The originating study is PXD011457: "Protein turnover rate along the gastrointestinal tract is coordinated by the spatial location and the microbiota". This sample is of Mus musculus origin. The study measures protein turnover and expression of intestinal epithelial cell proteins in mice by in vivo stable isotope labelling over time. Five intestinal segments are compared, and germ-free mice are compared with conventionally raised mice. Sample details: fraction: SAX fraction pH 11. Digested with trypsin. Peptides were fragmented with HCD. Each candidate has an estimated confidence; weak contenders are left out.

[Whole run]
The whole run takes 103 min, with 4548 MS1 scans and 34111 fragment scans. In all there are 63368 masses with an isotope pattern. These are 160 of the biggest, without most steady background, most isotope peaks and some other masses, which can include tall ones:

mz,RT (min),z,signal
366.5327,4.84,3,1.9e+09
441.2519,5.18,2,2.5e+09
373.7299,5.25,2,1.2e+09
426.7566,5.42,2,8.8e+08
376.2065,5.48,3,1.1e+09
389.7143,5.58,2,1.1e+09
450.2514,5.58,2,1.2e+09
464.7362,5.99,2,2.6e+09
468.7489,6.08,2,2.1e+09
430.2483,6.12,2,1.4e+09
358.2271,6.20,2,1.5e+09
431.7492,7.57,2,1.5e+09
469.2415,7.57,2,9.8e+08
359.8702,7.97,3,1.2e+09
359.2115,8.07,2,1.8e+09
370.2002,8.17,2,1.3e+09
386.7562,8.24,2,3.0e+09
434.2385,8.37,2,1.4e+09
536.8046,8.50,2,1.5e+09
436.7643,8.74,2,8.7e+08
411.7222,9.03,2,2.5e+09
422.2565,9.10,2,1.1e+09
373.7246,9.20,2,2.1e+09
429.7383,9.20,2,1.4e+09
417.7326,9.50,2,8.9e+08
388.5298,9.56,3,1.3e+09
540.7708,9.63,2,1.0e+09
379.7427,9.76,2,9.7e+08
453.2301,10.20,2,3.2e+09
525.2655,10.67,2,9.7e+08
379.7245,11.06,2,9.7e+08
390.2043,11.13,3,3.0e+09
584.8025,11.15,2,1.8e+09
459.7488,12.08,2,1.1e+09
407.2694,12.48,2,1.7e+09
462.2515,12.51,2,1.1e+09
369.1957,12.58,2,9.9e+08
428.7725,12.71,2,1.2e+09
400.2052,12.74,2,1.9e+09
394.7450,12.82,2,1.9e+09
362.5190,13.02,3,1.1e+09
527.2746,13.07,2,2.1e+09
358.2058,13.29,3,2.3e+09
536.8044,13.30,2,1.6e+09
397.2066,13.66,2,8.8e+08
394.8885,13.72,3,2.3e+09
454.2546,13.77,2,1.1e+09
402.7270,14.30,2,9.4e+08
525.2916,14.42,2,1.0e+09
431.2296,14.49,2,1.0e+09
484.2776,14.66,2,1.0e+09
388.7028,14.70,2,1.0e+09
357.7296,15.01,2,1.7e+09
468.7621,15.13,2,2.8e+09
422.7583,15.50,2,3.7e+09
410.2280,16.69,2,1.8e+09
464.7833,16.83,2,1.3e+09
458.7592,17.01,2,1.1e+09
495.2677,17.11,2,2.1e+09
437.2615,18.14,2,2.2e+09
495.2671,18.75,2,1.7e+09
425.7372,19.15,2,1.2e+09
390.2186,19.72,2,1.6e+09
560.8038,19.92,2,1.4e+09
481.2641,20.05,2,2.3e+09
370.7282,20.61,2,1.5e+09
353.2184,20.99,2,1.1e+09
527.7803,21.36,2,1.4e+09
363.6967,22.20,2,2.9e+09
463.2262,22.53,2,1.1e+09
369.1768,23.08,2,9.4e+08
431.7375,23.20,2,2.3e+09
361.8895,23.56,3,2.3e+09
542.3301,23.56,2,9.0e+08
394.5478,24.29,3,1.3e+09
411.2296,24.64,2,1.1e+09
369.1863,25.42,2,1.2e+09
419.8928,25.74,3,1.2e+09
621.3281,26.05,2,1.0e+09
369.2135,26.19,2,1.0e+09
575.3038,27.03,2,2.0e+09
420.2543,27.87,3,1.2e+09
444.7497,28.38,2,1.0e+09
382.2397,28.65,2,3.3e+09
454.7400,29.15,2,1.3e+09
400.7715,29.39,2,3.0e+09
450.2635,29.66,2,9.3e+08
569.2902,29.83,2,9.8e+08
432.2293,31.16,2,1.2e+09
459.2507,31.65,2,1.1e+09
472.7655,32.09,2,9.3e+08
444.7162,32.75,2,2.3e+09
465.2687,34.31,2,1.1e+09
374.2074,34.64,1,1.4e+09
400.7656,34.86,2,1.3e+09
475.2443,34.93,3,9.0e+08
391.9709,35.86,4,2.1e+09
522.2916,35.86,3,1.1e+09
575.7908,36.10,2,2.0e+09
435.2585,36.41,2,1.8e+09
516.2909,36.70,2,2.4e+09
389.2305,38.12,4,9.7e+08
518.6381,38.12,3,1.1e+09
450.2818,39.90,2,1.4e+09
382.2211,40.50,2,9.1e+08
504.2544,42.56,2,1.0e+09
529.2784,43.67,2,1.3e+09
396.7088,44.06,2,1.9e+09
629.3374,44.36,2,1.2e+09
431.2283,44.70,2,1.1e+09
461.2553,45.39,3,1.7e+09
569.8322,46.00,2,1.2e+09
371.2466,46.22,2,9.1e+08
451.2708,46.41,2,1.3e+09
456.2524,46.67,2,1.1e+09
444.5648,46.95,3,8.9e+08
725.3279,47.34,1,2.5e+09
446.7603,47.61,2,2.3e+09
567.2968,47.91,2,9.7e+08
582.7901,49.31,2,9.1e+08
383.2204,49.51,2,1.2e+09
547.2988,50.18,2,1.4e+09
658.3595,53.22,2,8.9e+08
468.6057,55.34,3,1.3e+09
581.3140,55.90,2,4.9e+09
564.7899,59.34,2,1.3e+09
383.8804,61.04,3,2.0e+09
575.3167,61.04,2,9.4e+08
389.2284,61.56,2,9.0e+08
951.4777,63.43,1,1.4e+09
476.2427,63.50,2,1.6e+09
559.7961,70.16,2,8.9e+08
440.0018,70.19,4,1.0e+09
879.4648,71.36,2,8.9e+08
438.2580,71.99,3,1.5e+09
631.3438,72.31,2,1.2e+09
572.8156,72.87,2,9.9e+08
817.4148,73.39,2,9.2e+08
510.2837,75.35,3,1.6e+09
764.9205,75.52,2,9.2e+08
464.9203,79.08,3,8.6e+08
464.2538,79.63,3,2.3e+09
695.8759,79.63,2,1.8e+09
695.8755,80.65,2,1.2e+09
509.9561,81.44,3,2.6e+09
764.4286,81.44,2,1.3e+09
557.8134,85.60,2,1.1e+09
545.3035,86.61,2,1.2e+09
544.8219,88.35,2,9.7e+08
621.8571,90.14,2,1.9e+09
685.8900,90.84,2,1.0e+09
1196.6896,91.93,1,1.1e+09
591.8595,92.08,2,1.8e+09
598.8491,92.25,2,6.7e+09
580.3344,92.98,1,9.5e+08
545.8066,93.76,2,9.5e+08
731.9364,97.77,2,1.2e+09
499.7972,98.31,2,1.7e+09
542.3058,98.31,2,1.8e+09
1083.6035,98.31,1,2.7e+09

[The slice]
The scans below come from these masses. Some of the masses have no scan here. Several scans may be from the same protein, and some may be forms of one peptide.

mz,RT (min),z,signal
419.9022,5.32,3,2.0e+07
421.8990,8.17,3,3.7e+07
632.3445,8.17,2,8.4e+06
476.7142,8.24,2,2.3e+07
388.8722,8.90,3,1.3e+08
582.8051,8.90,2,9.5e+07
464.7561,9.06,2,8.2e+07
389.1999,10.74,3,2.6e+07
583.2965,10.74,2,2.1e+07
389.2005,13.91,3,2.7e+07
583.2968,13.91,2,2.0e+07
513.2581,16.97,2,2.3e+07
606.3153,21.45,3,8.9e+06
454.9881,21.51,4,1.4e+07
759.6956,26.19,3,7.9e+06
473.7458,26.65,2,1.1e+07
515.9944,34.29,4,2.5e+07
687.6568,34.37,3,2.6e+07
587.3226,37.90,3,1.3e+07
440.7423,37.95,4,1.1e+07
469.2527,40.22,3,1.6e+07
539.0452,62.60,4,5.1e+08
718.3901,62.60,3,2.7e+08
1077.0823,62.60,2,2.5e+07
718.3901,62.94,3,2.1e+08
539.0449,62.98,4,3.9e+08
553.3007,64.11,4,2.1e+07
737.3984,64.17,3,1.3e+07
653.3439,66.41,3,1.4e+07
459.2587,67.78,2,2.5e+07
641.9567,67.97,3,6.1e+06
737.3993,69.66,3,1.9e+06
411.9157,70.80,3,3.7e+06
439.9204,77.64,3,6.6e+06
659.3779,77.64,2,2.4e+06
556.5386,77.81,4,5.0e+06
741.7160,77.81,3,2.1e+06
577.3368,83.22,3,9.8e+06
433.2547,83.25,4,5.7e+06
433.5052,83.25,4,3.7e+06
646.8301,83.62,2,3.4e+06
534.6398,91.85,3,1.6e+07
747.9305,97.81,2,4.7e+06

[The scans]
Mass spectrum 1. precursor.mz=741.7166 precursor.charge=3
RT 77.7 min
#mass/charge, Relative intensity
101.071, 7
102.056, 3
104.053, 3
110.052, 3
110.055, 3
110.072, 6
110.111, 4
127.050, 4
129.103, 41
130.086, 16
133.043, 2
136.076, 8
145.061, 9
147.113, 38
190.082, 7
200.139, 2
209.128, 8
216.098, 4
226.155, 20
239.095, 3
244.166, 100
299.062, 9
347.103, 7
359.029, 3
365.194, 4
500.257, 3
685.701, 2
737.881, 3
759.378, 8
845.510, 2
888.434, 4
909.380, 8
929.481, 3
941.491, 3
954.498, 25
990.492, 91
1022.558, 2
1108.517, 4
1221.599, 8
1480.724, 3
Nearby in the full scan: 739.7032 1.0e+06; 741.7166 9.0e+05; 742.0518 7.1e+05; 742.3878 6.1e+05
Sequence: GASQRGMTVYGLPRQVYDPK, probable, 90%
Identified fragments: y1 +K (147.113), y2 +P (244.166), b3 +GAS (216.098), b5 +QR (500.257), b9 (888.434), b11 +YG (1108.517), b12 +L (1221.599), b14^2 +PR (737.881), b18^2 (990.492), y1-H2O (129.103), y1-NH3 (130.086), y2-H2O (226.155), a2 (101.071), int(PRQVYD) (759.378), imm(M) (104.053), imm(Y) (136.076)

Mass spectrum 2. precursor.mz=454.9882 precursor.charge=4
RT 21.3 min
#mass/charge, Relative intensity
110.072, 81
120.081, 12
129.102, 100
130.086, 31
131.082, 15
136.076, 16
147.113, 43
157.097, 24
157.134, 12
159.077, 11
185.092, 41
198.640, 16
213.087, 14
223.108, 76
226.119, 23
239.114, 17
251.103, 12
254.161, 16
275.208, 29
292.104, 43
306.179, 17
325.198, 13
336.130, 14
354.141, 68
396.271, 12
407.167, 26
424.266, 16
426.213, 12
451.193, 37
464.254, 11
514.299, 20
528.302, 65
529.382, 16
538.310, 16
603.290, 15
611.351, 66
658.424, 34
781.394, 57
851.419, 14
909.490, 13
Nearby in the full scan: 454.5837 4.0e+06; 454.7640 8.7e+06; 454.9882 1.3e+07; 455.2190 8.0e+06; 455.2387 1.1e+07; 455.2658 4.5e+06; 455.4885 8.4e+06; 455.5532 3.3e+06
Sequence: HTDPVPDPRAVNQDKK, probable, 90%
Identified fragments: y1 +K (147.113), y2 +K (275.208), y9^2 (528.302), b2 +HT (239.114), b3 +D (354.141), b4 +P (451.193), y1-H2O (129.102), y1-NH3 (130.086), y14-NH3^2 (781.394), b3-H2O (336.130), int(PRA) (325.198), int(PRAV) (424.266), int(PRAVN) (538.310), imm(H) (110.072)

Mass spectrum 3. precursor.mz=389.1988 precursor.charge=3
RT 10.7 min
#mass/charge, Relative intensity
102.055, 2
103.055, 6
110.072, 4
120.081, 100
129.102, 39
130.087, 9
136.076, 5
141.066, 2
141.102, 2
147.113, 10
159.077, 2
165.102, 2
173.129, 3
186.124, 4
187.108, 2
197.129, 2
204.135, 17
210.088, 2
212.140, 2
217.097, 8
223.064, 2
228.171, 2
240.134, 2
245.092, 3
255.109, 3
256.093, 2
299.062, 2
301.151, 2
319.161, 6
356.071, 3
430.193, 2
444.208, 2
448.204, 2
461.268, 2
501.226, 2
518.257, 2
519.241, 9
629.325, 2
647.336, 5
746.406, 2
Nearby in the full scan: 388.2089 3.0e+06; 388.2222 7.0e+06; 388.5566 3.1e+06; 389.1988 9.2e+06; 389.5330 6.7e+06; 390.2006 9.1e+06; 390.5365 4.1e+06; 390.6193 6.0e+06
Sequence: FNGTVKAEN(deam)GK, secure, 99%
Identified fragments: y1 +K (147.113), y2 +G (204.135), y3 +N(deam) (319.161), y4 +E (448.204), y5 +A (519.241), y6 +K (647.336), y7 +V (746.406), y1-H2O (129.102), y1-NH3 (130.087), y2-H2O (186.124), y2-NH3 (187.108), y3-H2O (301.151), y4-H2O (430.193), y5-H2O (501.226), y6-H2O (629.325), b2-NH3 (245.092), int(GT-H2O) (141.066), int(GT) (159.077), int(VK) (228.171), int(KAEN(deam)) (444.208), imm(E) (102.055), imm(F) (120.081)

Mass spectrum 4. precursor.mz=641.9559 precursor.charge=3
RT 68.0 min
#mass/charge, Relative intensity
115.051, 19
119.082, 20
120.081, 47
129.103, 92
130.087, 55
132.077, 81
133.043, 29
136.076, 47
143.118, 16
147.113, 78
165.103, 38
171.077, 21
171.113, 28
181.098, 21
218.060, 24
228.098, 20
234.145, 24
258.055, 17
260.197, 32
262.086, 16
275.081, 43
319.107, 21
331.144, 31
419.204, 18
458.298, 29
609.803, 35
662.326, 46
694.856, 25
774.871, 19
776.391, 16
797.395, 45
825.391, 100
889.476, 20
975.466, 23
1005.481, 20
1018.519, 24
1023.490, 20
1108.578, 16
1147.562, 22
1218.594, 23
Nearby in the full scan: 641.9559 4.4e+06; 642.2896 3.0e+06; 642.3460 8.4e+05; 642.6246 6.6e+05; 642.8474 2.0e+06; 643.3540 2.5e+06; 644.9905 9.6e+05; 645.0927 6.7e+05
Sequence: NC(cam)TC(cam)GLAEELEREQSK, secure, 99%
Identified fragments: y1 +K (147.113), y2 +S (234.145), y6 (776.391), y7 +L (889.476), y8 +E (1018.519), y9 +E (1147.562), y10 +A (1218.594), y10^2 (609.803), y12^2 +GL (694.856), y13^2 +C(cam) (774.871), y14^2 +T (825.391), b2 +NC(cam) (275.081), y1-H2O (129.103), y1-NH3 (130.087), b2-NH3 (258.055), int(TC(cam)G) (319.107), int(C(cam)GL) (331.144), imm(C(cam)) (133.043)
Likely also present: RFDVSGYPTLK/2 at m/z 641.84, with y2 (260.197), b3 (419.204), y4 (458.298), b6 (662.326), b9 (1023.490)

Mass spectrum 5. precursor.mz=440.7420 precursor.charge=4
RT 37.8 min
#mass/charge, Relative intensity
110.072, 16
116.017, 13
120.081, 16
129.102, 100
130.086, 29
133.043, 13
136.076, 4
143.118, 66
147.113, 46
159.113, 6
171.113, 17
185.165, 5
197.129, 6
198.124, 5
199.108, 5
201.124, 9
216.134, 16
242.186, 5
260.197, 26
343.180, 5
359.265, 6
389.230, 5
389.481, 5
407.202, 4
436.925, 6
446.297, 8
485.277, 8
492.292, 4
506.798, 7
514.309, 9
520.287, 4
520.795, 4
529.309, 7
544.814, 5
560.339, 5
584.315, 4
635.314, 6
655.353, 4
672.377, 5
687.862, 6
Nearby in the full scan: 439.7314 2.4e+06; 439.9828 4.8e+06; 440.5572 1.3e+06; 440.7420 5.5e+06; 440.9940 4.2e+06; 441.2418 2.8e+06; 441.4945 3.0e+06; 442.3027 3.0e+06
Sequence: GLSKIERANAC(cam)NSVIK, secure, 99%
Identified fragments: y1 +K (147.113), y2 +I (260.197), y3 +V (359.265), y4 +S (446.297), y5 +N (560.339), y12^2 (687.862), b2 +GL (171.113), b9^2 (485.277), b10^2 +A (520.795), y1-H2O (129.102), y1-NH3 (130.086), y2-H2O (242.186), a2 (143.118), int(SK-H2O) (198.124), int(LS) (201.124), int(SK) (216.134), imm(C(cam)) (133.043)

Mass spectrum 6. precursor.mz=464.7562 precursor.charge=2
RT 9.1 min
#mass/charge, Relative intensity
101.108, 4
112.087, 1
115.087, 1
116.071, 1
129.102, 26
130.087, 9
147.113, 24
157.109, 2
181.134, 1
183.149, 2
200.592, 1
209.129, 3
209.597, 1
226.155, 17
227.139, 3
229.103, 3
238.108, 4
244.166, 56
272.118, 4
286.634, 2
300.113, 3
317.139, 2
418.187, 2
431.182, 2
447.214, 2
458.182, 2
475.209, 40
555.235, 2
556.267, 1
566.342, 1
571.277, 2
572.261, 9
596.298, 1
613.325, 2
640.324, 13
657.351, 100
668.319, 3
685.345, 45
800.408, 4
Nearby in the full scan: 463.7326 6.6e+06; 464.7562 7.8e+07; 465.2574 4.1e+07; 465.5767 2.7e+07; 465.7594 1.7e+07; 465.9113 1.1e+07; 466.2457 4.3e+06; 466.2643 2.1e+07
Sequence: RC(cam)TGPLPK, secure, 99%
Identified fragments: y1 +K (147.113), y2 +P (244.166), b2 +RC(cam) (317.139), b3 +T (418.187), b4 +G (475.209), b4^2 (238.108), b5 +P (572.261), b5^2 (286.634), b6 +L (685.345), y1-H2O (129.102), y1-NH3 (130.087), y2-H2O (226.155), y2-NH3 (227.139), b2-NH3 (300.113), b4-NH3 (458.182), b4-H2O^2 (229.103), b5-NH3 (555.235), b6-NH3 (668.319), a4 (447.214), a6 (657.351), imm(K) (101.108), imm(R-NH3) (112.087)

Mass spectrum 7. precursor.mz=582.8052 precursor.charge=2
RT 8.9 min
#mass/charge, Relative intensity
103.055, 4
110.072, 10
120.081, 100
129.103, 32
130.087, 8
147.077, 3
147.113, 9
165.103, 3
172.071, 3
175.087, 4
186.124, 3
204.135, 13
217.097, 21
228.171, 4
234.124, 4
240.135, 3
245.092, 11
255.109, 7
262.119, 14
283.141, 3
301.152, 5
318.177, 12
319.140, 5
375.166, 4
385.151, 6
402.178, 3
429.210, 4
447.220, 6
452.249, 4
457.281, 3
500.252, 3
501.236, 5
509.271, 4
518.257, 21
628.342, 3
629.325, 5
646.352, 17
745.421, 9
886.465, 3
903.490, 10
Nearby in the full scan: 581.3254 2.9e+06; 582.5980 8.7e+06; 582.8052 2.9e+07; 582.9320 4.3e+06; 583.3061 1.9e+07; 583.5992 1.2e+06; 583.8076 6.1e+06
Relative to scan 3, this peptide measures about 0.98 Da lighter. Shared peaks include that scan's y1 and y2. Moved by the same mass: that scan's y3 to 318.177, y4 to 447.220, y5 to 518.257, y6 to 646.352, y7 to 745.421.
Sequence: FNGTVKAENGK, secure, 99%
Identified fragments: y1 +K (147.113), y2 +G (204.135), y3 +N (318.177), y4 +E (447.220), y5 +A (518.257), y6 +K (646.352), y7 +V (745.421), y9 +GT (903.490), y9^2 (452.249), y10^2 +N (509.271), b2 +FN (262.119), b3 +G (319.140), y1-H2O (129.103), y1-NH3 (130.087), y2-H2O (186.124), y3-NH3 (301.152), y4-H2O (429.210), y5-H2O (500.252), y6-H2O (628.342), y6-NH3 (629.325), y9-NH3 (886.465), b2-NH3 (245.092), b4-H2O (402.178), a2 (234.124), int(NG) (172.071), int(VK) (228.171), imm(F) (120.081)

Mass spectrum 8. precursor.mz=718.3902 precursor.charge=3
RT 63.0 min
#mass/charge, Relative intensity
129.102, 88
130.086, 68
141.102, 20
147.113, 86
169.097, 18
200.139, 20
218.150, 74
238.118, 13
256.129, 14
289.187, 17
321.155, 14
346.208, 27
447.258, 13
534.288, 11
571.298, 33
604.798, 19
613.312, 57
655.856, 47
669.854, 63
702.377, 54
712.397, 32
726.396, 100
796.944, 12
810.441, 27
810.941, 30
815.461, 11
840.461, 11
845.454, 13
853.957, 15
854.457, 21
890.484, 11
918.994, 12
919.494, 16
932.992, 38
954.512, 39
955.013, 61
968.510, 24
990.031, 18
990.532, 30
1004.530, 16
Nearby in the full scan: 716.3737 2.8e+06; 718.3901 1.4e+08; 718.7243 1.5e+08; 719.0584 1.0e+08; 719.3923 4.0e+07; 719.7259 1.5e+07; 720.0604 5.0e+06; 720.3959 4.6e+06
Sequence: LWRDGRGAAQNIIPASTGAAK, secure, 99%
Identified fragments: y1 +K (147.113), y2 +A (218.150), y3 +A (289.187), y4 +G (346.208), y5 +T (447.258), y6 +S (534.288), y8 +PA (702.377), y9 +I (815.461), b4 (571.298), b11^2 (613.312), b12^2 +I (669.854), b13^2 +I (726.396), b15^2 +PA (810.441), b16^2 +S (853.957), b18^2 +TG (932.992), b19^2 +A (968.510), y1-H2O (129.102), y1-NH3 (130.086), y2-H2O (200.139), y19-NH3^2 (918.994), b11-NH3^2 (604.798), int(PA-CO) (141.102), int(PA) (169.097), int(PAS-H2O) (238.118), int(PAS) (256.129), b15^2 M+1 (810.941), b16^2 M+1 (854.457), y19-NH3^2 M+1 (919.494)

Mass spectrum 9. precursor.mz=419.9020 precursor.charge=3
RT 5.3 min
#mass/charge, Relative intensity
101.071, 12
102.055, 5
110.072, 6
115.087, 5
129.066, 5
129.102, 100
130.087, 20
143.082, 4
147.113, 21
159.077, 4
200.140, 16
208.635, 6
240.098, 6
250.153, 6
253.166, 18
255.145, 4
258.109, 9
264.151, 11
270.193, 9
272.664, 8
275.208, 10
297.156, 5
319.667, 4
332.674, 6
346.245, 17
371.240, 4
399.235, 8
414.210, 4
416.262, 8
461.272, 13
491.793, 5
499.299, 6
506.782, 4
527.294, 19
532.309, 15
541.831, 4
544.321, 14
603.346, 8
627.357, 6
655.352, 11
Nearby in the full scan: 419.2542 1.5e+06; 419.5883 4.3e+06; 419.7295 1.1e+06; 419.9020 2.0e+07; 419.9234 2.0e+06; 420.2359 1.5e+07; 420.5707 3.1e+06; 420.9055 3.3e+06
Sequence: LREQQAADAKK, secure, 99%
Identified fragments: y1 +K (147.113), y2 +K (275.208), y3 +A (346.245), y4 +D (461.272), y5 +A (532.309), y6 +A (603.346), b2 +LR (270.193), b3 +E (399.235), b4 +Q (527.294), b4^2 (264.151), b5 +Q (655.352), y1-H2O (129.102), y1-NH3 (130.087), b2-NH3 (253.166), b4-H2O^2 (255.145), b5-NH3^2 (319.667), a3 (371.240), a4 (499.299), a5 (627.357), int(AA-CO) (115.087), int(AA) (143.082), int(AK) (200.140), int(EQ-H2O) (240.098), int(EQ) (258.109), int(REQ) (414.210), imm(Q) (101.071), imm(E) (102.055)

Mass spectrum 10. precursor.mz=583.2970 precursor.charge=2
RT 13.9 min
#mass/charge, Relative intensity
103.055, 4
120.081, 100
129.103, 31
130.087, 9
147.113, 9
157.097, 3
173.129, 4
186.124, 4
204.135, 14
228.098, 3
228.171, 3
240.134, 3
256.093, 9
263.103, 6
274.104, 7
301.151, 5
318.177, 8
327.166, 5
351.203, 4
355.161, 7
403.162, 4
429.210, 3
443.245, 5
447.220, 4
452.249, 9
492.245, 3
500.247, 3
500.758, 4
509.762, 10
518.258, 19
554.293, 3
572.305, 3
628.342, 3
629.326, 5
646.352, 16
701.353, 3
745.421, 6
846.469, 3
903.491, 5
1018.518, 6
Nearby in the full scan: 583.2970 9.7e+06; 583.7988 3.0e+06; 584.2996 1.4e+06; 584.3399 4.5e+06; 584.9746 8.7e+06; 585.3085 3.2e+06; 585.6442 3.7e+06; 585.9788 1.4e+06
Relative to scan 7, this peptide measures about 0.98 Da heavier. The peaks in common include scan 7's y2, y3, y4, y5, y6, y7, y9 and y9^2. Moved by the same mass, divided by the ion's charge: that scan's b2 to 263.103, y10^2 to 509.762.
Sequence: FN(deam)GTVKAENGK, secure, 99%
Identified fragments: y1 +K (147.113), y2 +G (204.135), y3 +N (318.177), y4 +E (447.220), y5 +A (518.258), y6 +K (646.352), y7 +V (745.421), y8 +T (846.469), y9 +G (903.491), y9^2 (452.249), y10 +N(deam) (1018.518), y10^2 (509.762), b2 +FN(deam) (263.103), y1-H2O (129.103), y1-NH3 (130.087), y2-H2O (186.124), y3-NH3 (301.151), y4-H2O (429.210), y5-H2O (500.247), y6-H2O (628.342), y6-NH3 (629.326), y9-H2O^2 (443.245), y10-H2O^2 (500.758), b4-H2O (403.162), int(VK) (228.171), int(N(deam)GT-H2O) (256.093), int(N(deam)GT) (274.104), imm(F) (120.081)

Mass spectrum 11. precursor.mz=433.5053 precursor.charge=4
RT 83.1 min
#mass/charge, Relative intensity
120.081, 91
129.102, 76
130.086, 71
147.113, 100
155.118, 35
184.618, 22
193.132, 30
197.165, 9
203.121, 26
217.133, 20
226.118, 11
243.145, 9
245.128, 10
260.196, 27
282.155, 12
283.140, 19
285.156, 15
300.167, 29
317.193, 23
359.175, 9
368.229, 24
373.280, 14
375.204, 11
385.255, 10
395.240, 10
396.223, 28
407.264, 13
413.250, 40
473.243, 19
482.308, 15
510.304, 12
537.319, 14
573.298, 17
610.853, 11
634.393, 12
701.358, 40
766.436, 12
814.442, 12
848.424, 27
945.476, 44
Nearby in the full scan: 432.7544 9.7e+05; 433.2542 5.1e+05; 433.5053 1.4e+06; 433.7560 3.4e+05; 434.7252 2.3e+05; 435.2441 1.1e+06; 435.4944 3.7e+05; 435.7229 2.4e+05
Sequence: KNGIPFQTRTVDILK picked at isotope +1, secure, 99%
Identified fragments: y1 +K (147.113), y2 +L (260.196), y3 +I (373.280), y9^2 (537.319), y10^2 +F (610.853), b2 +KN (243.145), b3 +G (300.167), b4 +I (413.250), b5 +P (510.304), y1-H2O (129.102), y1-NH3 (130.086), b2-NH3 (226.118), b3-H2O (282.155), b3-NH3 (283.140), b4-H2O (395.240), b4-NH3 (396.223), a4 (385.255), a5 (482.308), int(PF-CO) (217.133), int(PF) (245.128), int(NGI) (285.156), imm(F) (120.081)

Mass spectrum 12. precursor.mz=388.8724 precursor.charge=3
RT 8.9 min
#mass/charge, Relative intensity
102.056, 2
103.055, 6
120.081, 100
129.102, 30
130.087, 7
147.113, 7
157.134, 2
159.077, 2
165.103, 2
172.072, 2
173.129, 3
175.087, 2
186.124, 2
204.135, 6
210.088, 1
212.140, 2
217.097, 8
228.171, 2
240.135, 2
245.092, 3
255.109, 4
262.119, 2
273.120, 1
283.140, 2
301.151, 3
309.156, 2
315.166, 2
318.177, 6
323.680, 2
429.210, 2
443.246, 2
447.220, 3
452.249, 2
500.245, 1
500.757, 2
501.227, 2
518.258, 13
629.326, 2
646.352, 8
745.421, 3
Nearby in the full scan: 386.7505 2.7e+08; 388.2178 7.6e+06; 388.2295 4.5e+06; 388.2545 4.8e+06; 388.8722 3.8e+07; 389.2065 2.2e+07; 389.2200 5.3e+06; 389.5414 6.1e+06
Same neutral mass as scan 7, at another charge and at about the same time. The peaks in common include that scan's y1, y2, y3, y4, y5, y6, y7 and y9^2.
Sequence: FNGTVKAENGK, secure, 99%
Identified fragments: y1 +K (147.113), y2 +G (204.135), y3 +N (318.177), y4 +E (447.220), y5 +A (518.258), y6 +K (646.352), y6^2 (323.680), y7 +V (745.421), y9^2 +GT (452.249), b2 +FN (262.119), y1-H2O (129.102), y1-NH3 (130.087), y2-H2O (186.124), y3-NH3 (301.151), y4-H2O (429.210), y5-H2O (500.245), y5-NH3 (501.227), y6-NH3 (629.326), y6-NH3^2 (315.166), y9-H2O^2 (443.246), y10-NH3^2 (500.757), b2-NH3 (245.092), int(GT) (159.077), int(NG) (172.072), int(VK) (228.171), int(NGT-H2O) (255.109), int(NGT) (273.120), imm(E) (102.056), imm(F) (120.081)

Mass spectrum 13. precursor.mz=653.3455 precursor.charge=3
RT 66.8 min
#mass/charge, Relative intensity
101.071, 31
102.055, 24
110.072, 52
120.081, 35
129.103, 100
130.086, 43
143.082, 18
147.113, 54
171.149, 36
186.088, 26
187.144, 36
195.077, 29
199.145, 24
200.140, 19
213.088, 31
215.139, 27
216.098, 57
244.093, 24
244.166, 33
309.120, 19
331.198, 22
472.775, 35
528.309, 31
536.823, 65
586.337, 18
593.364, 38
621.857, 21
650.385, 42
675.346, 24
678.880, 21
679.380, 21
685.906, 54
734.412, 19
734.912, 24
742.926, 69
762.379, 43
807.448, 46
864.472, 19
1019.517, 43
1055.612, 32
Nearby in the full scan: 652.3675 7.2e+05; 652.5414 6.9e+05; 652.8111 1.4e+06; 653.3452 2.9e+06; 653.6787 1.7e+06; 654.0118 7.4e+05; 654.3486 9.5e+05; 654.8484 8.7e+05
Sequence: (ac)-STNENANLPAARLNRFK, secure, 99%
Identified fragments: y1 +K (147.113), y9^2 (536.823), y10^2 +L (593.364), y11^2 +N (650.385), y12^2 +A (685.906), y13^2 +N (742.926), y14^2 +E (807.448), y15^2 +N (864.472), y1-H2O (129.103), y1-NH3 (130.086), y9-NH3 (1055.612), y9-NH3^2 (528.309), y13-NH3^2 (734.412), b2-H2O (213.088), a1 (102.055), int(AA) (143.082), int(NA) (186.088), int(TN) (216.098), int(NE) (244.093), imm(F) (120.081), y13-NH3^2 M+1 (734.912)

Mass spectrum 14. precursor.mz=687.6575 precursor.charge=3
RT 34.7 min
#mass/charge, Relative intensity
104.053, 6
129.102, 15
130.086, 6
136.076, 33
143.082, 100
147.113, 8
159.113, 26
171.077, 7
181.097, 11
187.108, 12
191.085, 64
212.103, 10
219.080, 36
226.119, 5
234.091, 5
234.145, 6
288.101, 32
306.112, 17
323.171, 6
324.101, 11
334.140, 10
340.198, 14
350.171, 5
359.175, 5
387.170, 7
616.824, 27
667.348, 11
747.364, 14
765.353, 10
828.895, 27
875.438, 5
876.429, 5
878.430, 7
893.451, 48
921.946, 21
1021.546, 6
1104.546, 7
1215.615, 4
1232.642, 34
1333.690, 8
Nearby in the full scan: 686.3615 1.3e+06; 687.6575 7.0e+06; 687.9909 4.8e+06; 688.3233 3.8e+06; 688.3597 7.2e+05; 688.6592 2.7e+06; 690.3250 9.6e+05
Sequence: SMSVYC(cam)TPNKPSRTSMSK, secure, 99%
Identified fragments: y1 +K (147.113), y2 +S (234.145), y8 (893.451), y9 +K (1021.546), y11 +PN (1232.642), y11^2 (616.824), y12 +T (1333.690), y12^2 (667.348), y13^2 +C(cam) (747.364), y14^2 +Y (828.895), y15^2 +V (878.430), y16^2 +S (921.946), b2 +SM (219.080), b3 +S (306.112), y1-H2O (129.102), y1-NH3 (130.086), y8-H2O (875.438), y8-NH3 (876.429), y11-NH3 (1215.615), b3-H2O (288.101), b4-H2O (387.170), a2 (191.085), int(SV-CO) (159.113), int(SV) (187.108), int(PN) (212.103), int(YC(cam)) (324.101), int(PNK) (340.198), int(SVY) (350.171), imm(M) (104.053), imm(Y) (136.076)

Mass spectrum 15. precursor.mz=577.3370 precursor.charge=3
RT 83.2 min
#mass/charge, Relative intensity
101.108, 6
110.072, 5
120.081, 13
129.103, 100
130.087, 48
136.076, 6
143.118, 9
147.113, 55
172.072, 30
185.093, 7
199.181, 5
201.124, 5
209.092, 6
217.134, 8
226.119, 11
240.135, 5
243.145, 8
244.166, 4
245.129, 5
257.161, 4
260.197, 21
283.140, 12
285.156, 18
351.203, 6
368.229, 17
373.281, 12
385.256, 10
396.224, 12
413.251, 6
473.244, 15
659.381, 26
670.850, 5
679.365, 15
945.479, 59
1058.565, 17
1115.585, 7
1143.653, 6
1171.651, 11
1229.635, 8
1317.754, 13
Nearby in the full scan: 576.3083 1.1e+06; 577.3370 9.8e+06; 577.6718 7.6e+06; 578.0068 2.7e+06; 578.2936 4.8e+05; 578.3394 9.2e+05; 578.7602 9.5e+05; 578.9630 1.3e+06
Sequence: KNGIPFQTRTVDILK, probable, 90%
Identified fragments: y1 +K (147.113), y2 +L (260.197), y3 +I (373.281), y11 (1317.754), y11^2 (659.381), b2 +KN (243.145), b4 +GI (413.251), b12^2 (679.365), y1-H2O (129.103), y1-NH3 (130.087), b2-NH3 (226.119), b3-NH3 (283.140), b4-NH3 (396.224), b12-NH3^2 (670.850), a1 (101.108), a4 (385.256), int(NG) (172.072), int(TV) (201.124), int(PF-CO) (217.134), int(PF) (245.129), int(NGI) (285.156), imm(F) (120.081)

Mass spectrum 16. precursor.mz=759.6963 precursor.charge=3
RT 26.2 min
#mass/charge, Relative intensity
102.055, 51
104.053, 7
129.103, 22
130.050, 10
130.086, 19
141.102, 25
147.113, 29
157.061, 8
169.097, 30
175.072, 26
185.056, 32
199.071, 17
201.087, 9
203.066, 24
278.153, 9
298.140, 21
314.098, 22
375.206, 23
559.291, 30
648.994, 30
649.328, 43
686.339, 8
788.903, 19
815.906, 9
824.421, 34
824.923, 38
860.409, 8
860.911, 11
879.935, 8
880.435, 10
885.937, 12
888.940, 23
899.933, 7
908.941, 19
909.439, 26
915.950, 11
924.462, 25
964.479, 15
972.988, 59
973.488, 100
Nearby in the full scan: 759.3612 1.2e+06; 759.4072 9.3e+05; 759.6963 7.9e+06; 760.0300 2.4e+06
Sequence: DSEPAEAGGIQRGNSRAGASSMK picked at isotope +1, probable, 90%
Identified fragments: y1 +K (147.113), y2 +M (278.153), y16^2 (788.903), y17^2 +A (824.421), y18^2 +E (888.940), y19^2 +A (924.462), y20^2 +P (972.988), y20^3 (648.994), b2 +DS (203.066), y1-H2O (129.103), y1-NH3 (130.086), y17-NH3^2 (815.906), y18-H2O^2 (879.935), y18-NH3^2 (880.435), y19-NH3^2 (915.950), y20-NH3^2 (964.479), b2-H2O (185.056), b3-H2O (314.098), a2 (175.072), int(PA-CO) (141.102), int(PA) (169.097), int(AE) (201.087), int(EPA) (298.140), imm(E) (102.055), imm(M) (104.053), y20^3 M+1 (649.328), y17^2 M+1 (824.923), y20^2 M+1 (973.488)

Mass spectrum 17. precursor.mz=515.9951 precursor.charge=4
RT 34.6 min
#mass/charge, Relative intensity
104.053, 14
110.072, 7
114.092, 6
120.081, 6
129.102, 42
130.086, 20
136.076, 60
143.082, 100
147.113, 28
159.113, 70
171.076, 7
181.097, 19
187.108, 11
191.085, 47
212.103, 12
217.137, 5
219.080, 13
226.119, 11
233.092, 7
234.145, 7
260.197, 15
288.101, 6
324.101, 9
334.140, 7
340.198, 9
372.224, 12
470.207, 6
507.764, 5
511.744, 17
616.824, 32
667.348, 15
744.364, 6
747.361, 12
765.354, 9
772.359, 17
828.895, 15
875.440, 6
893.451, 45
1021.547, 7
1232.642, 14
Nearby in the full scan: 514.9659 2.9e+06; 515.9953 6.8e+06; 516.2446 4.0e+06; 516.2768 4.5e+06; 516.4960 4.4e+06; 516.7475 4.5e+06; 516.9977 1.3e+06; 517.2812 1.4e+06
The same neutral mass as scan 14, in a different charge state and at about the same time. The peaks in common include scan 14's y2, y8, y9, y11, y11^2, y12^2, y13^2 and y14^2.
Sequence: SMSVYC(cam)TPNKPSRTSMSK, secure, 99%
Identified fragments: y1 +K (147.113), y2 +S (234.145), y8 (893.451), y9 +K (1021.547), y11 +PN (1232.642), y11^2 (616.824), y12^2 +T (667.348), y13^2 +C(cam) (747.361), y14^2 +Y (828.895), b2 +SM (219.080), y1-H2O (129.102), y1-NH3 (130.086), y8-H2O (875.440), b3-H2O (288.101), a2 (191.085), int(SV-CO) (159.113), int(SV) (187.108), int(PN) (212.103), int(YC(cam)) (324.101), int(PNK) (340.198), imm(M) (104.053), imm(Y) (136.076)

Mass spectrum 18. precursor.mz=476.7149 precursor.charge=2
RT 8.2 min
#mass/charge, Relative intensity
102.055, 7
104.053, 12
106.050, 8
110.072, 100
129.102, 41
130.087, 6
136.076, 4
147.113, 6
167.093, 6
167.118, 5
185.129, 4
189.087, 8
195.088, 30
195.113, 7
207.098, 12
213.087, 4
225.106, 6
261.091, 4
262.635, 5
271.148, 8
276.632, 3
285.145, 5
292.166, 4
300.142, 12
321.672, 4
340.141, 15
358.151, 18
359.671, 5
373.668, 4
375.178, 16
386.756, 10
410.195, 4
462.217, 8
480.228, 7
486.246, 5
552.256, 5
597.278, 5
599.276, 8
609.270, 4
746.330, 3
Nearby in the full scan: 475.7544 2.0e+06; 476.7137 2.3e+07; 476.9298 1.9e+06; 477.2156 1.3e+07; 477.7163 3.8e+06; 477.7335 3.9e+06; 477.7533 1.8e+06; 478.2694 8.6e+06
Sequence: HGYKMETS, secure, 99%
Identified fragments: y1 +S (106.050), y2 +T (207.098), b2 +HG (195.088), b3 +Y (358.151), b4 +K (486.246), b6 +ME (746.330), b6^2 (373.668), y2-H2O (189.087), b3-H2O (340.141), b5-H2O (599.276), b5-H2O^2 (300.142), a2 (167.093), int(ME) (261.091), int(YK) (292.166), int(GYKM) (480.228), imm(E) (102.055), imm(M) (104.053), imm(H) (110.072), imm(Y) (136.076)

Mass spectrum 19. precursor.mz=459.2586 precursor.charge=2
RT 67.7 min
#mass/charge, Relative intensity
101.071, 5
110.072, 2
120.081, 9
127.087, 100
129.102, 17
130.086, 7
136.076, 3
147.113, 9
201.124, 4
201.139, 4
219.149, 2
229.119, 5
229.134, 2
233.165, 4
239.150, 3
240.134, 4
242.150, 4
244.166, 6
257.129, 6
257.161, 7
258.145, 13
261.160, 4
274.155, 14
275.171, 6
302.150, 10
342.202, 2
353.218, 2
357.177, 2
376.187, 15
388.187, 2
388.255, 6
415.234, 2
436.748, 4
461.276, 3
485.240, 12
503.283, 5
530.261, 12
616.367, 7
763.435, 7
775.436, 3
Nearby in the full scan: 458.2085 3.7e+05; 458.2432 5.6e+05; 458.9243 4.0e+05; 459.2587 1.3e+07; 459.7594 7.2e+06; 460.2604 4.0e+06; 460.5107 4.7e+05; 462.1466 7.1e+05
Sequence: EKVKGGDGK, uncertain, 40%; or FVEIPGQK, outside chance, 5%; or something else, uncertain, 55%
Different peptides fit this precursor.
Identified fragments (best match): y1 +K (147.113), y4 +GDG (376.187), b2 +EK (258.145), y1-H2O (129.102), y1-NH3 (130.086), b2-H2O (240.134)

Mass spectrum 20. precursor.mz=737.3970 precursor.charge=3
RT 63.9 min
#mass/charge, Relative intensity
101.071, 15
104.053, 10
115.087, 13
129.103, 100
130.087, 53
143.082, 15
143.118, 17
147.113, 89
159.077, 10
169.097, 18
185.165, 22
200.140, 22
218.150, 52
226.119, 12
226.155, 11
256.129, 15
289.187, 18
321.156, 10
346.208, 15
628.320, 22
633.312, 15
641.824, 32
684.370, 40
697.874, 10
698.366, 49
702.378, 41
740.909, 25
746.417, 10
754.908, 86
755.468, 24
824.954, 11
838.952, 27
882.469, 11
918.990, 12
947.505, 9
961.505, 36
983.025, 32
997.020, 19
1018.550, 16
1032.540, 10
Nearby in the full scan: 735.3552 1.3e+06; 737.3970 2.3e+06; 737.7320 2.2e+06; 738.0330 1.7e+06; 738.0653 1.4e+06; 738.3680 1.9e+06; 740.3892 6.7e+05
Sequence: (cam)-LWRDGRGAAQNIIPASTGAAK, uncertain, 45%; or LWRD(cam)GRGAAQNIIPASTGAAK, outside chance, 5%; or something else, uncertain, 50%
Localization is not certain.
Identified fragments (best match): y1 +K (147.113), y2 +A (218.150), y3 +A (289.187), y4 +G (346.208), y8 (702.378), b4 (628.320), b11^2 (641.824), b12^2 +I (698.366), b13^2 +I (754.908), b15^2 +PA (838.952), b16^2 +S (882.469), b18^2 +TG (961.505), b19^2 +A (997.020), b20^2 +A (1032.540), y1-H2O (129.103), y1-NH3 (130.087), y2-H2O (200.140), y8-H2O (684.370), y19-NH3^2 (918.990), b11-NH3^2 (633.312), a1 (143.118), int(AA-CO) (115.087), int(AA) (143.082), int(AS) (159.077), int(PA) (169.097), int(PAS) (256.129), imm(Q) (101.071)

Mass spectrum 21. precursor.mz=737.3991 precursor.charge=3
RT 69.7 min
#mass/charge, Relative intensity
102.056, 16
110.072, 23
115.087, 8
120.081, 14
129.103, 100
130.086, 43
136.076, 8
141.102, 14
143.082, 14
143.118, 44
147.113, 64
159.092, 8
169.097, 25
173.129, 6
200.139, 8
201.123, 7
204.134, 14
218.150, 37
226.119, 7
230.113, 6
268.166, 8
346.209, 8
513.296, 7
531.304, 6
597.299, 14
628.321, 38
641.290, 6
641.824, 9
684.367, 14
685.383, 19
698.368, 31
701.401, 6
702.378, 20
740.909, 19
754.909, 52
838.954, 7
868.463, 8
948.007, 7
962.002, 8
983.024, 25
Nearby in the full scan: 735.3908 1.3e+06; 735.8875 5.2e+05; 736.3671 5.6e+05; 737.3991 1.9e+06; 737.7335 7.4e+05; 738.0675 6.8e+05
Compared with scan 8, the neutral mass is about 57.03 Da heavier. The peaks in common include that scan's y1, y2, y4 and y8. Shifted by that mass, divided by the ion's charge: that scan's b4 to 628.321, b11^2 to 641.824, b12^2 to 698.368, b13^2 to 754.909, b15^2 to 838.954.
Sequence: (cam)-LWRDGRGAAQNIIPASTGAAK, favoured, 70%; or something else, outside chance, 30%
Identified fragments: y1 +K (147.113), y2 +A (218.150), y4 +GA (346.209), y8 (702.378), b3 +(cam)-LWR (513.296), b4 +D (628.321), b11^2 (641.824), b12^2 +I (698.368), b13^2 +I (754.909), b15^2 +PA (838.954), y1-H2O (129.103), y1-NH3 (130.086), y2-H2O (200.139), y2-NH3 (201.123), y8-H2O (684.367), a1 (143.118), int(AA-CO) (115.087), int(PA-CO) (141.102), int(AA) (143.082), int(PA) (169.097), int(TGA) (230.113), imm(W) (159.092)

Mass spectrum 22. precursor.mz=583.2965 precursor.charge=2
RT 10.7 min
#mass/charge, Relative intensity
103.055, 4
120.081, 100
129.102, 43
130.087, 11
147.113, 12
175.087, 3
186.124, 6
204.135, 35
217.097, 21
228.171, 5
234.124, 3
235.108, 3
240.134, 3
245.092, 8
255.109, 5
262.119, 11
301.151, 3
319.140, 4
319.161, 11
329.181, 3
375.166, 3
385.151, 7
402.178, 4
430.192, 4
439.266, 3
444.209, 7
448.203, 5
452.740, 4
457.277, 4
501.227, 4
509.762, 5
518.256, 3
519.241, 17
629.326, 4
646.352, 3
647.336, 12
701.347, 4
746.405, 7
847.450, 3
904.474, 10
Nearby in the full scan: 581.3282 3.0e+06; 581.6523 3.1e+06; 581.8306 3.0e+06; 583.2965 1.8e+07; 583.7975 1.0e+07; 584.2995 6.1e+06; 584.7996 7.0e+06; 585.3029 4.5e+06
Same precursor as scan 10, but 3 min earlier. A modification may sit on another residue here, which would move the fragments between the two sites. Shared peaks include scan 10's y1, y2 and y10^2.
Sequence: FNGTVKAEN(deam)GK, secure, 99%
Identified fragments: y1 +K (147.113), y2 +G (204.135), y3 +N(deam) (319.161), y4 +E (448.203), y5 +A (519.241), y6 +K (647.336), y7 +V (746.405), y8 +T (847.450), y9 +G (904.474), y9^2 (452.740), y10^2 +N (509.762), b2 +FN (262.119), b3 +G (319.140), y1-H2O (129.102), y1-NH3 (130.087), y2-H2O (186.124), y3-H2O (301.151), y4-H2O (430.192), y5-H2O (501.227), y6-H2O (629.326), b2-NH3 (245.092), b4-H2O (402.178), a2 (234.124), int(VK) (228.171), int(KAE) (329.181), int(KAEN(deam)) (444.209), imm(F) (120.081)

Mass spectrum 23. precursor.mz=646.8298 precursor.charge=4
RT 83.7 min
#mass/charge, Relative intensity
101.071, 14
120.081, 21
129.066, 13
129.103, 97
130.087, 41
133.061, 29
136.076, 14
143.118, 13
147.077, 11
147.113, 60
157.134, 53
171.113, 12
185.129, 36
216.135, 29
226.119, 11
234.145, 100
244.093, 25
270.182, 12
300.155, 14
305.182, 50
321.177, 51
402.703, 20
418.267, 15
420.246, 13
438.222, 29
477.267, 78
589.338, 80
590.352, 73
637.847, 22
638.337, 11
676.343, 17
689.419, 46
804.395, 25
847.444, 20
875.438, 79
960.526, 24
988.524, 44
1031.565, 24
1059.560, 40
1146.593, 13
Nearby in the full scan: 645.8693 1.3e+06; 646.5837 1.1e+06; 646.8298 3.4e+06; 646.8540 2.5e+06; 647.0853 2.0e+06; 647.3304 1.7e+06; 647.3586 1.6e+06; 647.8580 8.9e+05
Sequence: no reliable match

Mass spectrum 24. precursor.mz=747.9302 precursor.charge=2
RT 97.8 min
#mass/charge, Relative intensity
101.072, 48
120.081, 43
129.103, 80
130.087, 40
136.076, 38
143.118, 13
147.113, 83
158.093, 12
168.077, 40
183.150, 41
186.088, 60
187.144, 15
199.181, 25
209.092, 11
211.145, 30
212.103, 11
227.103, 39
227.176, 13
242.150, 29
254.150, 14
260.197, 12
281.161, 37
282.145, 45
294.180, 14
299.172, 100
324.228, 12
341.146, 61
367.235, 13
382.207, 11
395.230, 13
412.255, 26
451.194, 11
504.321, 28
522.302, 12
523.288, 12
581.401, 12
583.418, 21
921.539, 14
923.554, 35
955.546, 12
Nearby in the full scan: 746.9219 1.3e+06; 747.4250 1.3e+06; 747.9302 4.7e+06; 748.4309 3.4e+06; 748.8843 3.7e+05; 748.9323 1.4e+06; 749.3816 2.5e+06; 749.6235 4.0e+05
Sequence: no peptide assigned

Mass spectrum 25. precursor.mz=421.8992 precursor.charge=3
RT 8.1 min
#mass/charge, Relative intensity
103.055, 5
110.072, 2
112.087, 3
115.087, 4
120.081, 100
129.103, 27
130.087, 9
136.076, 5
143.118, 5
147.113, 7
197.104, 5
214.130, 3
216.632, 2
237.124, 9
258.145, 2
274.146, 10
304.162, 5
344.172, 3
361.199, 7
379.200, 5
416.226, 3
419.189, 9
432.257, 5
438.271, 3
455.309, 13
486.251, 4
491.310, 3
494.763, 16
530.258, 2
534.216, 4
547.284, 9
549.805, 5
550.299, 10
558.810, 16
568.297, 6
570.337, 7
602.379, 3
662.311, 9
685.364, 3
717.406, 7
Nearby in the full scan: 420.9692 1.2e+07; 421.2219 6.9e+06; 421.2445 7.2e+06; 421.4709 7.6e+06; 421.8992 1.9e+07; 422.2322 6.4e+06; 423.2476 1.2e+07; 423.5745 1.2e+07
Sequence: SKPRTFDREK, secure, 99%
Identified fragments: y1 +K (147.113), y3 +RE (432.257), y3^2 (216.632), y4 +D (547.284), y4^2 (274.146), b5 (570.337), b6 +F (717.406), y1-H2O (129.103), y1-NH3 (130.087), y2-H2O (258.145), y4-NH3 (530.258), precursor-NH3^3 (416.226), imm(R-NH3) (112.087), imm(F) (120.081)

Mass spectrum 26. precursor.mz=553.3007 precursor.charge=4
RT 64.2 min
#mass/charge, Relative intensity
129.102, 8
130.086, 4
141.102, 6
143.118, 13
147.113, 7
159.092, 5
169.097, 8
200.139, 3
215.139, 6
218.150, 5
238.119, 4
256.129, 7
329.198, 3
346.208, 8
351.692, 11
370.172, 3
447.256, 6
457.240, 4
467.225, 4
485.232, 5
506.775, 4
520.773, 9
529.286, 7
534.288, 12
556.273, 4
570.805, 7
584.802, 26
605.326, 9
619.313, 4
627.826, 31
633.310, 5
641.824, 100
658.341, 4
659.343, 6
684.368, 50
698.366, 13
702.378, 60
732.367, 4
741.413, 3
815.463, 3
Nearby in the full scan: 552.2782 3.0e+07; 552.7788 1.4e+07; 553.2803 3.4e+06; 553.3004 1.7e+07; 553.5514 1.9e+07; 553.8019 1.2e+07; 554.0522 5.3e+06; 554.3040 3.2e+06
Compared with scan 8, the neutral mass is about 57.02 Da heavier. Recurring here: that scan's y1, y2, y4, y5, y6, y8 and y9. Shifted by that mass, divided by the ion's charge: scan 8's b11^2 to 641.824, b12^2 to 698.366.
Sequence: (cam)-LWRDGRGAAQNIIPASTGAAK, favoured, 65%; or something else, outside chance, 35%
Identified fragments: y1 +K (147.113), y2 +A (218.150), y4 +GA (346.208), y5 +T (447.256), y6 +S (534.288), y7 +A (605.326), y8 +P (702.378), y8^2 (351.692), y9 +I (815.463), b9^2 (520.773), b10^2 +Q (584.802), b11^2 +N (641.824), b12^2 +I (698.366), y1-H2O (129.102), y1-NH3 (130.086), y2-H2O (200.139), y8-H2O (684.368), b11-NH3^2 (633.310), a1 (143.118), a2 (329.198), int(PA-CO) (141.102), int(PA) (169.097), int(PAS-H2O) (238.119), int(PAS) (256.129), int(PASTGA) (485.232), imm(W) (159.092)

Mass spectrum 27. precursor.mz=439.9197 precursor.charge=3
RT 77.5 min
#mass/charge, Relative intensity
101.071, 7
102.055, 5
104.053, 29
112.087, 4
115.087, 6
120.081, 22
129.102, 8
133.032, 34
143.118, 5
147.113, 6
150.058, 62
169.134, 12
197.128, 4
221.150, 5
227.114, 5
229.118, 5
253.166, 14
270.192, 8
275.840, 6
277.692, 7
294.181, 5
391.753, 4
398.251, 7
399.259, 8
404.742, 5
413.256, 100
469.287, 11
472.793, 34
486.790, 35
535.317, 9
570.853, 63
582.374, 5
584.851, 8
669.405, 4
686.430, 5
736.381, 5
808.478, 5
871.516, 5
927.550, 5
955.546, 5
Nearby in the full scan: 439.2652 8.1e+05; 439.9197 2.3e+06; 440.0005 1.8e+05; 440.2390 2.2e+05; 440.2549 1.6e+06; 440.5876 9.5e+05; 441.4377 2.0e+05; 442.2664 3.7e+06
Sequence: LRQALSRFPVM, secure, 99%
Identified fragments: y1 +M (150.058), y6 (736.381), b2 +LR (270.192), b3 +Q (398.251), b4 +A (469.287), b5 +L (582.374), b6 +S (669.405), b7^2 +R (413.256), b8^2 +F (486.790), b9^2 +P (535.317), b10^2 +V (584.851), b2-NH3 (253.166), b7-NH3 (808.478), b7-NH3^2 (404.742), b8-NH3 (955.546), int(PV-CO) (169.134), int(PV) (197.128), imm(Q) (101.071), imm(M) (104.053), imm(R-NH3) (112.087), imm(F) (120.081)

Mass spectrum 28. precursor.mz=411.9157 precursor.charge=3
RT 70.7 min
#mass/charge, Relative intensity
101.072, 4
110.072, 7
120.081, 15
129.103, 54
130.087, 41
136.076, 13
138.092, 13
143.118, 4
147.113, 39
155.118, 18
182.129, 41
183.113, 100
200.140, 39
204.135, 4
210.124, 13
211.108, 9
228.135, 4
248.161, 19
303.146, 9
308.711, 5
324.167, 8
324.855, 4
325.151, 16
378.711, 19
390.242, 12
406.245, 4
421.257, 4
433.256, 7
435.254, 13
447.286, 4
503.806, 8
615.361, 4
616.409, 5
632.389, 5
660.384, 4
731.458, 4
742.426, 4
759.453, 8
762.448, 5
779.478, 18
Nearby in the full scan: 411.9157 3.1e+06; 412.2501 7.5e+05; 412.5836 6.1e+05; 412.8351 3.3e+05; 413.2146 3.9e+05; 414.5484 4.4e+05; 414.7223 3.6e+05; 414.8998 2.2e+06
Sequence: QVNIYRLVTK, secure, 99%
Identified fragments: y1 +K (147.113), y2 +T (248.161), y5 +RLV (616.409), y5^2 (308.711), y6 +Y (779.478), y6^2 (390.242), y8^2 +NI (503.806), b2 +QV (228.135), y1-H2O (129.103), y1-NH3 (130.087), y6-NH3 (762.448), b2-H2O (210.124), b2-NH3 (211.108), b3-H2O (324.167), b3-NH3 (325.151), b6-H2O^2 (378.711), b7-H2O^2 (435.254), a1 (101.072), a2 (200.140), int(IYR) (433.256), imm(Y) (136.076)

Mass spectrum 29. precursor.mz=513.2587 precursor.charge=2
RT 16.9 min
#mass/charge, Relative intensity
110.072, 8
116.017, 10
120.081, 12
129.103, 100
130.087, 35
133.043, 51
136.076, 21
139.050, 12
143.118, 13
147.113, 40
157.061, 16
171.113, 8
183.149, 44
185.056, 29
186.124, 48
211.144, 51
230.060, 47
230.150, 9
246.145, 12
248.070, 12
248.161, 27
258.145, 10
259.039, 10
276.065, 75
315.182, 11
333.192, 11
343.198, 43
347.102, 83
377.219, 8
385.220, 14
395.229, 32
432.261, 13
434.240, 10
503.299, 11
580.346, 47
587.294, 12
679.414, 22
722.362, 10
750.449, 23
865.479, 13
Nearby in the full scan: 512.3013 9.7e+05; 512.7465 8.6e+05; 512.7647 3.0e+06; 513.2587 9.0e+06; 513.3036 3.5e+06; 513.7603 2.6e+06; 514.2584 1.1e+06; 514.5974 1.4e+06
Sequence: C(cam)DAVGKFTK, secure, 99%
Identified fragments: y1 +K (147.113), y2 +T (248.161), y3 +F (395.229), y5 +GK (580.346), y6 +V (679.414), y7 +A (750.449), y8 +D (865.479), b2 +C(cam)D (276.065), b3 +A (347.102), y1-H2O (129.103), y1-NH3 (130.087), y2-H2O (230.150), y3-H2O (377.219), a1 (133.043), a2 (248.070), int(AV-CO) (143.118), int(AV) (171.113), int(GK) (186.124), int(GKF) (333.192), int(VGKF) (432.261), int(GKFT) (434.240), imm(F) (120.081)

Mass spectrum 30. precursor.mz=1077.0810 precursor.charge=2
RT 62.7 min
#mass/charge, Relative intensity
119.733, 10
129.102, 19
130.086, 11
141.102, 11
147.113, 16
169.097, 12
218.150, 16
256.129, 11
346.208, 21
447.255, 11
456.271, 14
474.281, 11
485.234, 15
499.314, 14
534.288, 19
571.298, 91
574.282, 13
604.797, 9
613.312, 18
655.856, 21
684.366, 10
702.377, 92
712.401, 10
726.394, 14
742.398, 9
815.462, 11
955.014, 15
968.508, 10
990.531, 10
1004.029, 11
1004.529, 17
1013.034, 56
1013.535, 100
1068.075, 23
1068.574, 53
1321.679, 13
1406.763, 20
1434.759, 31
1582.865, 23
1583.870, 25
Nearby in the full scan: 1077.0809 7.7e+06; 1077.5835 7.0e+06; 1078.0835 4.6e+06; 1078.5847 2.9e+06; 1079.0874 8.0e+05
Same neutral mass as scan 8, at another charge and at about the same time. The peaks in common include that scan's b19^2, y1, y2, y4, y5, y6, y8 and y9.
Sequence: LWRDGRGAAQNIIPASTGAAK, secure, 99%
Identified fragments: y1 +K (147.113), y2 +A (218.150), y4 +GA (346.208), y5 +T (447.255), y6 +S (534.288), y8 +PA (702.377), y9 +I (815.462), y17 (1582.865), b3 +LWR (456.271), b4 +D (571.298), b11^2 (613.312), b13^2 +II (726.394), b19^2 (968.508), b20^2 +A (1004.029), y1-H2O (129.102), y1-NH3 (130.086), y8-H2O (684.366), b11-NH3^2 (604.797), b12-NH3 (1321.679), b13-NH3 (1434.759), precursor-H2O^2 (1068.075), precursor-NH3^2 (1068.574), int(PA-CO) (141.102), int(PA) (169.097), int(PAS) (256.129), int(PASTGA) (485.234), b20^2 M+1 (1004.529), y17 M+1 (1583.870)

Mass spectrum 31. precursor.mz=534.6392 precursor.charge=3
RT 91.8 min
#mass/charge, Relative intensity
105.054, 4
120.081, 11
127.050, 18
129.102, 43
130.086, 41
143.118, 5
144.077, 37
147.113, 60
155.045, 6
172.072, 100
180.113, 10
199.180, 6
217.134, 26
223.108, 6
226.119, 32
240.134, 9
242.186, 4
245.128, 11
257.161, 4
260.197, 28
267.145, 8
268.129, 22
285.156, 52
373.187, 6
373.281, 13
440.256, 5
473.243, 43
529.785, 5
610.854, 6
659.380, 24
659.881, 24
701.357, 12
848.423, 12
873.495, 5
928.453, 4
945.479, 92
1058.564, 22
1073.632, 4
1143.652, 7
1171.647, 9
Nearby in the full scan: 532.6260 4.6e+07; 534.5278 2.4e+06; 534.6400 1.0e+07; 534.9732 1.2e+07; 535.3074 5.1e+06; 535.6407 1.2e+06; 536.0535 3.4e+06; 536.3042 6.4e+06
Compared with scan 15, this peptide measures about 128.09 Da lighter. The peaks in common include scan 15's y1, y2, y3 and y11^2. Shifted by that mass: scan 15's b4 to 285.156 (b3 here).
Sequence: NGIPFQTRTVDILK, secure, 99%
Identified fragments: y1 +K (147.113), y2 +L (260.197), y3 +I (373.281), y9 (1073.632), y10^2 +F (610.854), y11^2 +P (659.380), b2 +NG (172.072), b3 +I (285.156), y1-H2O (129.102), y1-NH3 (130.086), y2-H2O (242.186), b2-NH3 (155.045), b3-H2O (267.145), b3-NH3 (268.129), a2 (144.077), a3 (257.161), int(PF-CO) (217.134), int(PF) (245.128), int(PFQ) (373.187), imm(F) (120.081), y11^2 M+1 (659.881)

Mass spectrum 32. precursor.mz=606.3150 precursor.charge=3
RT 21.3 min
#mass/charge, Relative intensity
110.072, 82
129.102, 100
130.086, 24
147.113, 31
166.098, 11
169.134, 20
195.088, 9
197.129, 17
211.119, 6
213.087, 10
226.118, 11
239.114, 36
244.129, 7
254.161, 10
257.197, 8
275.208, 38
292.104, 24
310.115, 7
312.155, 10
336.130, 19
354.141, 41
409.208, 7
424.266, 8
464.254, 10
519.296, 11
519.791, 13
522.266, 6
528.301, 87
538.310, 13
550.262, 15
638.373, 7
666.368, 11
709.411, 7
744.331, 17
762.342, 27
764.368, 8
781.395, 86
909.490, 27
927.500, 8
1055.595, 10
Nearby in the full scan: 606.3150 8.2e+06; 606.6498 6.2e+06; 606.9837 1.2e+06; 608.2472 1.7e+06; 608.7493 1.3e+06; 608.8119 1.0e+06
Same neutral mass as scan 2, at another charge and at about the same time. The peaks in common include that scan's b2, b3, y1, y2 and y9^2.
Sequence: HTDPVPDPRAVNQDKK, probable, 90%
Identified fragments: y1 +K (147.113), y2 +K (275.208), y9 (1055.595), y9^2 (528.301), b2 +HT (239.114), b3 +D (354.141), b5 +PV (550.262), b7 +PD (762.342), y1-H2O (129.102), y1-NH3 (130.086), y2-H2O (257.197), y9-H2O^2 (519.296), y9-NH3^2 (519.791), y14-NH3^2 (781.395), b3-H2O (336.130), b7-H2O (744.331), a2 (211.119), a5 (522.266), int(PV-CO) (169.134), int(PV) (197.129), int(DP) (213.087), int(DK) (244.129), int(PR) (254.161), int(DPV) (312.155), int(DPVP) (409.208), int(PRAV) (424.266), int(PRAVN) (538.310), int(PRAVNQ) (666.368), imm(H) (110.072)

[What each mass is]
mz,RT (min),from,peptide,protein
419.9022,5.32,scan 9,LREQQAADAKK,Arfgap2
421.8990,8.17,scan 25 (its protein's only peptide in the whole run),SKPRTFDREK,Interferon-gamma-inducible GTPase Ifgga5 protein (J7PCH3) (rests on one peptide)
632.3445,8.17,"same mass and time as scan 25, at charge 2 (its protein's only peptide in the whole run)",SKPRTFDREK,Interferon-gamma-inducible GTPase Ifgga5 protein (J7PCH3) (rests on one peptide)
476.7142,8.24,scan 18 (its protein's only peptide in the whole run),HGYKMETS,Sem1 (rests on one peptide)
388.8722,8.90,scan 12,FNGTVKAENGK,Gapdh
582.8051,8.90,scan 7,FNGTVKAENGK,Gapdh
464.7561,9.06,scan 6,RC(cam)TGPLPK,Snx9
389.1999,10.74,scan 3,FNGTVKAEN(deam)GK,Gapdh
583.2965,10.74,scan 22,FNGTVKAEN(deam)GK,Gapdh
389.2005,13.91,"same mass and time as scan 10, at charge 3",FN(deam)GTVKAENGK,Gapdh
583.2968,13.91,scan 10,FN(deam)GTVKAENGK,Gapdh
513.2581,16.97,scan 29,C(cam)DAVGKFTK,Snx9
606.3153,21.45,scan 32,HTDPVPDPRAVNQDKK,Atp2a2 (or a close relative)
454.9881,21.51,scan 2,HTDPVPDPRAVNQDKK,Atp2a2 (or a close relative)
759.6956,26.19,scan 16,DSEPAEAGGIQRGNSRAGASSMK picked at isotope +1,Snx9
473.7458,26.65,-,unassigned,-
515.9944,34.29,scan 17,SMSVYC(cam)TPNKPSRTSMSK,Atp2a2
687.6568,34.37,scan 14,SMSVYC(cam)TPNKPSRTSMSK,Atp2a2
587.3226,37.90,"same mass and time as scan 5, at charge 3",GLSKIERANAC(cam)NSVIK,Atp2a2
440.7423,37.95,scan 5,GLSKIERANAC(cam)NSVIK,Atp2a2
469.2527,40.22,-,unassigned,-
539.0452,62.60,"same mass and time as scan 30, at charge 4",LWRDGRGAAQNIIPASTGAAK,Gapdh
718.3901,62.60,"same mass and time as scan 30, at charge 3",LWRDGRGAAQNIIPASTGAAK,Gapdh
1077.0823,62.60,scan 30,LWRDGRGAAQNIIPASTGAAK,Gapdh
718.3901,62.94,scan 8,LWRDGRGAAQNIIPASTGAAK,Gapdh
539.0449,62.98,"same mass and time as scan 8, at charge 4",LWRDGRGAAQNIIPASTGAAK,Gapdh
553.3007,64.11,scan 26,(cam)-LWRDGRGAAQNIIPASTGAAK (uncertain),"Gapdh, if the peptide is right"
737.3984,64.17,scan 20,(cam)-LWRDGRGAAQNIIPASTGAAK (only a guess),"Gapdh, if the peptide is right"
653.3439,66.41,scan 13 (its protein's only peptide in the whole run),(ac)-STNENANLPAARLNRFK,Kpna2 (rests on one peptide)
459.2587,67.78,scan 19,EKVKGGDGK (only a guess),"Chd2, if the peptide is right"
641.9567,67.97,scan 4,NC(cam)TC(cam)GLAEELEREQSK,Ciapin1
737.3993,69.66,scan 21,(cam)-LWRDGRGAAQNIIPASTGAAK (uncertain),"Gapdh, if the peptide is right"
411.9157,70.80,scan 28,QVNIYRLVTK,Chd2 (or a close relative)
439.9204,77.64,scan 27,LRQALSRFPVM,Snx9
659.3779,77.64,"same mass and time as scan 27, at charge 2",LRQALSRFPVM,Snx9
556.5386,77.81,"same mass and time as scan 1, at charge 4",GASQRGMTVYGLPRQVYDPK,Cnn1
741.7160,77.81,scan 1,GASQRGMTVYGLPRQVYDPK,Cnn1
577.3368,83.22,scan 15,KNGIPFQTRTVDILK,Gstt2
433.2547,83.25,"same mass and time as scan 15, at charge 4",KNGIPFQTRTVDILK,Gstt2
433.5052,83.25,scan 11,KNGIPFQTRTVDILK picked at isotope +1,Gstt2
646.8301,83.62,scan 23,unassigned,-
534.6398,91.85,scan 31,NGIPFQTRTVDILK,Gstt2
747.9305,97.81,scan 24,unassigned,-

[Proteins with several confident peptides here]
- Scans 2, 5, 14, 17 and 32: 3 peptides of Sarcoplasmic/endoplasmic reticulum calcium ATPase 2 (Atp2a2, O55143). These scans cover residues 190-205, 461-476 and 493-510 of its 1044 residues. 1 of the peptides could also come from a close relative.
- Scans 3, 7, 8, 10, 12, 22 and 30: 2 peptides of Glyceraldehyde-3-phosphate dehydrogenase (Gapdh, P16858). These scans cover residues 54-64 and 193-213 of its 333 residues. Scans 20, 21 and 26 may belong here too.
- Scans 6, 16, 27 and 29: 4 peptides of Sorting nexin-9 (Snx9, Q91VH2). These scans cover residues 180-202, 399-407, 426-433 and 585-595 of its 595 residues.
- Scans 11, 15 and 31: 2 peptides of Glutathione S-transferase theta-2 (Gstt2, Q61133). These scans cover residues 23-37 of its 244 residues.